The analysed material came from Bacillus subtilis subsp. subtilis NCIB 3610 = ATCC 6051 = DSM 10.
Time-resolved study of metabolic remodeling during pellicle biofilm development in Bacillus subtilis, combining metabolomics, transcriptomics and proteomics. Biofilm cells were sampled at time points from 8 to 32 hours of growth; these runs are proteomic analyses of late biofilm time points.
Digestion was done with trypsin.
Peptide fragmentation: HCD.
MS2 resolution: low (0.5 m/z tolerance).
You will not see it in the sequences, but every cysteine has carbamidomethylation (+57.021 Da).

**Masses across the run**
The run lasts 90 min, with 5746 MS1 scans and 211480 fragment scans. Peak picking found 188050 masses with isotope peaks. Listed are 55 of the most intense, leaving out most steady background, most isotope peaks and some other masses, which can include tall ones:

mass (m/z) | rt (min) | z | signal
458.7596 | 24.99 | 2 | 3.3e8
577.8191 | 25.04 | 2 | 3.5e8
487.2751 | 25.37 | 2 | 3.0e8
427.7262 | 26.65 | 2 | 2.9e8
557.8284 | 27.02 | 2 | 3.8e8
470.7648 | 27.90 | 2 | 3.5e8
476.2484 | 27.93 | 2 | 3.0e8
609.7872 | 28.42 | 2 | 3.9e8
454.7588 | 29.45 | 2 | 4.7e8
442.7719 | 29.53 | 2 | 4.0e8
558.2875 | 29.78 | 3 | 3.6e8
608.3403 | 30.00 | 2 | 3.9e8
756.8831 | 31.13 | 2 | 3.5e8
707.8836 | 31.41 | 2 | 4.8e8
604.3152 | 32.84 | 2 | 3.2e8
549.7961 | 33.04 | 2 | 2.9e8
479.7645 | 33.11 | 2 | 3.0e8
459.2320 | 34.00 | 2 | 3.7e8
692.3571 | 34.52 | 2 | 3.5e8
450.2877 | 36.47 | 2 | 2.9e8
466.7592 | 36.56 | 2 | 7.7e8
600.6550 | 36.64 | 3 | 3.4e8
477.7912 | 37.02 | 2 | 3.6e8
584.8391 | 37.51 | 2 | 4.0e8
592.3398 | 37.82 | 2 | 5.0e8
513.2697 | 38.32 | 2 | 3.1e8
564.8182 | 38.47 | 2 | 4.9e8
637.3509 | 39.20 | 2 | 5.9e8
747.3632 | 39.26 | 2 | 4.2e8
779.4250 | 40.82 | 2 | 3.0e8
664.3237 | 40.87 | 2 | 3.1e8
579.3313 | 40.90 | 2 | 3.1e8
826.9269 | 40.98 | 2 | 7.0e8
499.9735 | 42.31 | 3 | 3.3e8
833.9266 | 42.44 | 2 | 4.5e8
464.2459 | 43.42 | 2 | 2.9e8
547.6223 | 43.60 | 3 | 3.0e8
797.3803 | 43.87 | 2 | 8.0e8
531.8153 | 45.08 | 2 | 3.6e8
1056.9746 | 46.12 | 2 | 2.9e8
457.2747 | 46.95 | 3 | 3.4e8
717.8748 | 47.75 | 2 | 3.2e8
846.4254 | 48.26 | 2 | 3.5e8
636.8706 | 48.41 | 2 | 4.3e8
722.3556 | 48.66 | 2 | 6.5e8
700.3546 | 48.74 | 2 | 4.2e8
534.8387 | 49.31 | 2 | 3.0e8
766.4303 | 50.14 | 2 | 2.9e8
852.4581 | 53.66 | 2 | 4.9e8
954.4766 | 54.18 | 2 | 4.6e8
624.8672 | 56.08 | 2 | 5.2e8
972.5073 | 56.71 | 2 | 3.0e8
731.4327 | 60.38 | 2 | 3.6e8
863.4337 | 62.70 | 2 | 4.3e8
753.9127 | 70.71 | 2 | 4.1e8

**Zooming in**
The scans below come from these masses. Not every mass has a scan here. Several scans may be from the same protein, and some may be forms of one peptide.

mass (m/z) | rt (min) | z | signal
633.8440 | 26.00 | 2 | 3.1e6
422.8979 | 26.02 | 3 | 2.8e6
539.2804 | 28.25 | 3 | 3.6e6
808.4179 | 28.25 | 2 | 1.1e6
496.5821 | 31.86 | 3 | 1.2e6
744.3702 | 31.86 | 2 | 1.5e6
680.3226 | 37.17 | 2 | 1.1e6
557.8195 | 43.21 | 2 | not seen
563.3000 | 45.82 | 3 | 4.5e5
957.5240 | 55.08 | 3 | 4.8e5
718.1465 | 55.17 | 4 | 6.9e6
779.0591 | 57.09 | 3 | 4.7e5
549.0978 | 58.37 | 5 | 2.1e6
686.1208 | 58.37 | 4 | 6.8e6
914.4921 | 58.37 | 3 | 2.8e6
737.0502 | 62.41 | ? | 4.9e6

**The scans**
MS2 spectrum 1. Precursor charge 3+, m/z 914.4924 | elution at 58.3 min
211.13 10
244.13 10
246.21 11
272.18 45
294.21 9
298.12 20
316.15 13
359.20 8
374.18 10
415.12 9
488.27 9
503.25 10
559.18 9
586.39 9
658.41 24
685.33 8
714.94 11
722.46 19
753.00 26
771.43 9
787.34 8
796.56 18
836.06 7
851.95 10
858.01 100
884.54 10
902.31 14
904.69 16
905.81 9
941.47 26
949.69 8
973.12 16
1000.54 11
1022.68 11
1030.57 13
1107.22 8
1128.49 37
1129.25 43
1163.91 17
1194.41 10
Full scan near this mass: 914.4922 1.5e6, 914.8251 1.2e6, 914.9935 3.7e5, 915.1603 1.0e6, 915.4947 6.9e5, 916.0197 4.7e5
Fragment ions: 246.21 = y2; 359.20 = y3; 488.27 = y4; 559.18 = y5; 658.41 = y6; 753.00 = y20(3+); 787.34 = y7; 796.56 = y21(3+); 836.06 = y15(2+); 858.01 = y23(3+); 884.54 = y8-H2O; 902.31 = y8; 904.69 = y16(2+); 973.12 = y17(2+); 1022.68 = y18(2+); 1030.57 = y9; 1128.49 = y20(2+); 1194.41 = y21(2+)
Likeliest peptide: AVPSMPDVHHVSLDLLKDEVAELVK
Posterior probability: 0.99

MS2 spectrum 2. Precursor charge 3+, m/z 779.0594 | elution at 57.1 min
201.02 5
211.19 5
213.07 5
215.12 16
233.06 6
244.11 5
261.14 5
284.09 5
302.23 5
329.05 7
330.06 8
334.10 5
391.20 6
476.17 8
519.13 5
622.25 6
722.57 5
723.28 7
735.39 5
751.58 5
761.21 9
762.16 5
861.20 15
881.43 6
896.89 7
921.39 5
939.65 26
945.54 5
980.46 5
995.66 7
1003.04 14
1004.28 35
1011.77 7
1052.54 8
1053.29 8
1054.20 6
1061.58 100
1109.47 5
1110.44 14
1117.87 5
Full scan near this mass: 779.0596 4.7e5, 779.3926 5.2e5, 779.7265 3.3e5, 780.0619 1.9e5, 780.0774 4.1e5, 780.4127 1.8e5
Fragment ions: 215.12 = b2; 302.23 = a3; 329.05 = y3; 330.06 = b3; 861.20 = y14(2+); 939.65 = b16(2+); 1004.28 = b17(2+); 1052.54 = b18(2+); 1109.47 = b19(2+)
Likeliest peptide: TLDEGVFEFRDLLRGEEPNV
Posterior probability: 0.99

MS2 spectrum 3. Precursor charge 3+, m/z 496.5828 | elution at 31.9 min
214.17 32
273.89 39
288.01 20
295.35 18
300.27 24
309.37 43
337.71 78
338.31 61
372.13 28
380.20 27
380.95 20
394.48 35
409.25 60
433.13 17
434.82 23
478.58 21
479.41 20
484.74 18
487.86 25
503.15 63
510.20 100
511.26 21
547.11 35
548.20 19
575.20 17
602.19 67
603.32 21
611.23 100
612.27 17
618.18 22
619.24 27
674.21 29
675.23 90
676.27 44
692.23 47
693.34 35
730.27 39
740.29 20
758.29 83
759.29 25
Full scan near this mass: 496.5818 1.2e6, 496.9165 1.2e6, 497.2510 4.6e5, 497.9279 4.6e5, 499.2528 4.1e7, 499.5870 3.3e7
Fragment ions: 372.13 = b3; 380.20 = y6(2+); 409.25 = y3; 434.82 = y7-H2O(2+); 503.15 = b4; 510.20 = y4; 511.26 = y4 13C; 602.19 = b5; 603.32 = b5 13C; 611.23 = y5; 612.27 = y5 13C; 730.27 = b6; 740.29 = y6-H2O; 758.29 = y6; 759.29 = y6 13C
Likeliest peptide: KQDMVQFTTAYR
Posterior probability: 0.99

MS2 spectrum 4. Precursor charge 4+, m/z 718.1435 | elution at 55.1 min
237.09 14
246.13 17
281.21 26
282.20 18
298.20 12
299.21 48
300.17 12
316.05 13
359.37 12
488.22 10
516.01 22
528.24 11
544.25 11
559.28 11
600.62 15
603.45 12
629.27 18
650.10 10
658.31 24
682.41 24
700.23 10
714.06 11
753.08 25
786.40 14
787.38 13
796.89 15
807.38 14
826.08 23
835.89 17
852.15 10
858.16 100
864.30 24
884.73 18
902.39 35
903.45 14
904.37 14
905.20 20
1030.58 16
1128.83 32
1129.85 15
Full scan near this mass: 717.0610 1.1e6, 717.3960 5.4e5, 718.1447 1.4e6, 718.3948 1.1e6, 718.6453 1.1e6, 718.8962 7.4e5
Relative to scan 1, this peptide measures about 128.09 Da heavier. The peaks in common include that scan's y5, y6, y8, y9, y15(2+), y20(2+), y20(3+) and y23(3+).
Fragment ions: 246.13 = y2; 281.21 = b3-H2O; 299.21 = b3; 359.37 = y3; 488.22 = y4; 516.01 = y9(2+); 559.28 = y5; 603.45 = y16(3+); 650.10 = b12(2+); 658.31 = y6; 753.08 = y20(3+); 786.40 = y14(2+); 807.38 = b15(2+); 835.89 = y15(2+); 858.16 = y23(3+); 864.30 = b16(2+); 902.39 = y8; 903.45 = y8 13C; 1030.58 = y9; 1128.83 = y20(2+)
Likeliest peptide: KAVPSMPDVHHVSLDLLKDEVAELVK
Posterior probability: 0.99

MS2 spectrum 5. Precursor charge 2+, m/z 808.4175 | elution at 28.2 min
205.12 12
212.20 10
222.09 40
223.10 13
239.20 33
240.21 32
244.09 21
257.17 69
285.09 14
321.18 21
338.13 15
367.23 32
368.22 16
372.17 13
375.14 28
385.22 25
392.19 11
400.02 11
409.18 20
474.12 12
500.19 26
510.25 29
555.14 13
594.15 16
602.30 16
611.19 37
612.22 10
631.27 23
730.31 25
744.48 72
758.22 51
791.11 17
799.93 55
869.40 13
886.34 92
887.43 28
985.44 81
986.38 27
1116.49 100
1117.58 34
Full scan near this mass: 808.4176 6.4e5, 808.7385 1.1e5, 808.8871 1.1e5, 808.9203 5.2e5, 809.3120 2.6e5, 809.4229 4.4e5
Compared with scan 3, the neutral mass is about 128.09 Da heavier. Shared peaks include that scan's y3, y4, y5 and y6. Shifted by that mass: that scan's b3 to 500.19 (b4 here), b4 to 631.27 (b5 here), b5 to 730.31 (b6 here).
Fragment ions: 239.20 = b2-H2O; 257.17 = b2; 321.18 = y2-NH3; 338.13 = y2; 367.23 = b3-H2O; 385.22 = b3; 392.19 = y3-NH3; 409.18 = y3; 500.19 = b4; 510.25 = y4; 594.15 = y5-NH3; 611.19 = y5; 612.22 = y5 13C; 631.27 = b5; 730.31 = b6; 744.48 = y12(2+); 758.22 = y6; 869.40 = y7-NH3; 886.34 = y7; 887.43 = y7 13C; 985.44 = y8; 986.38 = y8 13C; 1116.49 = y9; 1117.58 = y9 13C
Likeliest peptide: KKQDMVQFTTAYR
Posterior probability: 0.99

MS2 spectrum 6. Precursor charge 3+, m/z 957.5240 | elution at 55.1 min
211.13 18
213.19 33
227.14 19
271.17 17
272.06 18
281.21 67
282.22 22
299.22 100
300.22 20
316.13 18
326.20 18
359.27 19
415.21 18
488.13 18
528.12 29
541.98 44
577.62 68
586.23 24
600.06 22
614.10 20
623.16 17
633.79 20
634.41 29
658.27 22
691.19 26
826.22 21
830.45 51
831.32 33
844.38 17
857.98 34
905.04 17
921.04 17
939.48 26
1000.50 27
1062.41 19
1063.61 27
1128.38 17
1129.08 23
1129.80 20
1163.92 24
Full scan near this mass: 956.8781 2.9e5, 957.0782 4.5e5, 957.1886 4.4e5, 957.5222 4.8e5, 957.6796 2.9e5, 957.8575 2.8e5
Fragment ions: 271.17 = a3; 281.21 = b3-H2O; 299.22 = b3; 359.27 = y3; 488.13 = y4; 586.23 = a6; 600.06 = b11(2+); 614.10 = b6; 658.27 = y6; 826.22 = b8; 857.98 = y23(3+); 1062.41 = b10; 1129.08 = y20(2+)
Likeliest peptide: KAVPSMPDVHHVSLDLLKDEVAELVK as its M+1 isotope
Posterior probability: 0.90

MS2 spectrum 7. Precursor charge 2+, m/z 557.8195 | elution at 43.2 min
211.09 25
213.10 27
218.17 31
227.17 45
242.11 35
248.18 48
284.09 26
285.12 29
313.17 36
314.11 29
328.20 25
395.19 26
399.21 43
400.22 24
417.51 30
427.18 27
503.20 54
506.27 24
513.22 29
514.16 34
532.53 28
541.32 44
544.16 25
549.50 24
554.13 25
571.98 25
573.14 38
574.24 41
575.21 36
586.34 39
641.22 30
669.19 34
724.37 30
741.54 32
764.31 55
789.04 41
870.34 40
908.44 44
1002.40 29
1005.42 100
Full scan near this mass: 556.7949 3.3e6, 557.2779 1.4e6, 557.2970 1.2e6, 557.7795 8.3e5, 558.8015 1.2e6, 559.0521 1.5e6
Fragment ions: none
Likeliest peptide: none found

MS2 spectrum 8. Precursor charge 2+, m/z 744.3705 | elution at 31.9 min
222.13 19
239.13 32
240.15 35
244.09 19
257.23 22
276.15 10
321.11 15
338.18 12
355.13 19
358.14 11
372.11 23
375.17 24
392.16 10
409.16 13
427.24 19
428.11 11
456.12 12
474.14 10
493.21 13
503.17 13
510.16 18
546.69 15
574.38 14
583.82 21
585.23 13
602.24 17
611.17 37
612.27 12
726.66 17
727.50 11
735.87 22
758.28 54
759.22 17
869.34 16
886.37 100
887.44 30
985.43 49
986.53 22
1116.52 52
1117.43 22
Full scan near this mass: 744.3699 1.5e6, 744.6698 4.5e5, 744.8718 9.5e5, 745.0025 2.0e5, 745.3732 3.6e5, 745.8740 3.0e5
Same neutral mass as scan 3, at another charge and at about the same time. Recurring here: that scan's b3, b4, b5, y3, y4, y5 and y6.
Fragment ions: 239.13 = b2-H2O; 240.15 = b2-NH3; 257.23 = b2; 321.11 = y2-NH3; 338.18 = y2; 355.13 = b3-NH3; 372.11 = b3; 392.16 = y3-NH3; 409.16 = y3; 493.21 = y4-NH3 or y8(2+); 503.17 = b4; 510.16 = y4; 585.23 = b5-NH3; 602.24 = b5; 611.17 = y5; 612.27 = y5 13C; 758.28 = y6; 759.22 = y6 13C; 869.34 = y7-NH3; 886.37 = y7; 887.44 = y7 13C; 985.43 = y8; 986.53 = y8 13C; 1116.52 = y9; 1117.43 = y9 13C
Likeliest peptide: KQDMVQFTTAYR
Posterior probability: 0.99

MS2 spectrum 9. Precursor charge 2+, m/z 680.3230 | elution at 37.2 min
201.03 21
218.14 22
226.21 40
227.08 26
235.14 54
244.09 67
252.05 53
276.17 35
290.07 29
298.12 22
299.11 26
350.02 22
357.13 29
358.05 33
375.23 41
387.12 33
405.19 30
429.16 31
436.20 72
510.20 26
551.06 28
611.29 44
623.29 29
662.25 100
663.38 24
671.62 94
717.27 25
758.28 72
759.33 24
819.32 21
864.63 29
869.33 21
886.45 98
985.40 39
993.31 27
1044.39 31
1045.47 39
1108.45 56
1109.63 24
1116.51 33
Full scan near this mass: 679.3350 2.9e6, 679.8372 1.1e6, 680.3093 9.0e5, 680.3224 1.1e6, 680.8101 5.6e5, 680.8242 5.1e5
Relative to scan 8, this peptide measures about 128.10 Da lighter. Recurring here: that scan's y4, y5, y6, y7, y8 and y9. Shifted by that mass: that scan's b3 to 244.09 (b2 here), b4 to 375.23 (b3 here).
Fragment ions: 244.09 = b2; 357.13 = b3-H2O; 358.05 = b3-NH3; 375.23 = b3; 510.20 = y4; 611.29 = y5; 671.62 = p-H2O(2+); 758.28 = y6; 759.33 = y6 13C; 869.33 = y7-NH3; 886.45 = y7; 985.40 = y8; 1116.51 = y9
Likeliest peptide: QDMVQFTTAYR
Posterior probability: 0.99

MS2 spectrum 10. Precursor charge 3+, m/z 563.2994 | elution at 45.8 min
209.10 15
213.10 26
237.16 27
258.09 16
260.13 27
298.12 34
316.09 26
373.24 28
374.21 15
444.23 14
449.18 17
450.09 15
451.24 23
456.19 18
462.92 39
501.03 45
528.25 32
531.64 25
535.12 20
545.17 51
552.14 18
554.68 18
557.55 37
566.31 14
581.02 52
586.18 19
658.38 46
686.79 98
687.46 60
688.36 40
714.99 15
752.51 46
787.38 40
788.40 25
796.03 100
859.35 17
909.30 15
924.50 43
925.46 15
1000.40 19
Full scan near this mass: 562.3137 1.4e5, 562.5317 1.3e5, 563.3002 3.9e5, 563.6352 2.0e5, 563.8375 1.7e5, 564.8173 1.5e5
Fragment ions: 260.13 = y2; 298.12 = b3-H2O; 316.09 = b3; 373.24 = y3; 451.24 = b8(2+); 462.92 = y8(2+); 501.03 = b9(2+); 528.25 = b5; 535.12 = b10-H2O(2+); 557.55 = p-H2O(3+); 581.02 = y10(2+); 658.38 = b12(2+); 686.79 = y12(2+); 688.36 = y6; 714.99 = b13(2+); 752.51 = y13(2+); 787.38 = y7; 788.40 = y7 13C; 796.03 = y14(2+); 924.50 = y8; 925.46 = y8 13C; 1000.40 = b9
Likeliest peptide: PSMPDVHHVSLDLLK
Posterior probability: 0.99

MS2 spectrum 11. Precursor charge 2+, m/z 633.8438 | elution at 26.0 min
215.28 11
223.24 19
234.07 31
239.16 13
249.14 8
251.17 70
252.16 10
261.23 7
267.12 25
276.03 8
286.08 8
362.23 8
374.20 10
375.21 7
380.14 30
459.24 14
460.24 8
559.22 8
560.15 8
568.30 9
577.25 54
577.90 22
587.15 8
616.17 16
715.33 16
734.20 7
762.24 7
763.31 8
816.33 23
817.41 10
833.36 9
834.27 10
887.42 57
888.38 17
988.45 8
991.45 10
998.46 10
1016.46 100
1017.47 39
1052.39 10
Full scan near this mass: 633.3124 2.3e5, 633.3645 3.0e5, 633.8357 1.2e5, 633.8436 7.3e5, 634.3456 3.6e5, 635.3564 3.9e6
Fragment ions: 251.17 = b2; 286.08 = y2-H2O; 362.23 = b3-H2O; 380.14 = b3; 568.30 = y10-H2O(2+); 577.25 = y10(2+); 715.33 = y6; 816.33 = y7; 817.41 = y7 13C; 833.36 = b8-NH3; 887.42 = y8; 888.38 = y8 13C; 998.46 = y9-H2O; 1016.46 = y9; 1017.47 = y9 13C
Likeliest peptide: IHEATGLQIER
Posterior probability: 0.99

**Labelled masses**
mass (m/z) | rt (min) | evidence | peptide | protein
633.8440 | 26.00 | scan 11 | IHEATGLQIER | mgsA
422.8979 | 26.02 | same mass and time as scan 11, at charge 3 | IHEATGLQIER | mgsA
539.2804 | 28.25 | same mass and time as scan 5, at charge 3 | KKQDMVQFTTAYR | mgsA
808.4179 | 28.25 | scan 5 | KKQDMVQFTTAYR | mgsA
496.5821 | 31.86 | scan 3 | KQDMVQFTTAYR | mgsA
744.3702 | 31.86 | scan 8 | KQDMVQFTTAYR | mgsA
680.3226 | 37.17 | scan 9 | QDMVQFTTAYR | mgsA
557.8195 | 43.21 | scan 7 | unlabelled | -
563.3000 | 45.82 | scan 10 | PSMPDVHHVSLDLLK | hemB
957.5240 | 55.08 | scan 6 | KAVPSMPDVHHVSLDLLKDEVAELVK as its M+1 isotope | hemB
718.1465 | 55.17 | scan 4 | KAVPSMPDVHHVSLDLLKDEVAELVK | hemB
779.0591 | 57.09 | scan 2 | TLDEGVFEFRDLLRGEEPNV | mgsA
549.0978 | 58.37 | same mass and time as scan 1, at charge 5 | AVPSMPDVHHVSLDLLKDEVAELVK | hemB
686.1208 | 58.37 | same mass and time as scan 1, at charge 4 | AVPSMPDVHHVSLDLLKDEVAELVK | hemB
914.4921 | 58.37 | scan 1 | AVPSMPDVHHVSLDLLKDEVAELVK | hemB
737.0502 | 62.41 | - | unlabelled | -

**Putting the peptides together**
- Scans 1, 4, 6 and 10: 3 peptides of Delta-aminolevulinic acid dehydratase (hemB, P30950). These scans cover residues 45-70 of its 324 residues.
- Scans 2, 3, 5, 8, 9 and 11: 5 peptides of Methylglyoxal synthase (mgsA, P42980). These scans cover residues 11-23, 41-51 and 118-137 of its 137 residues.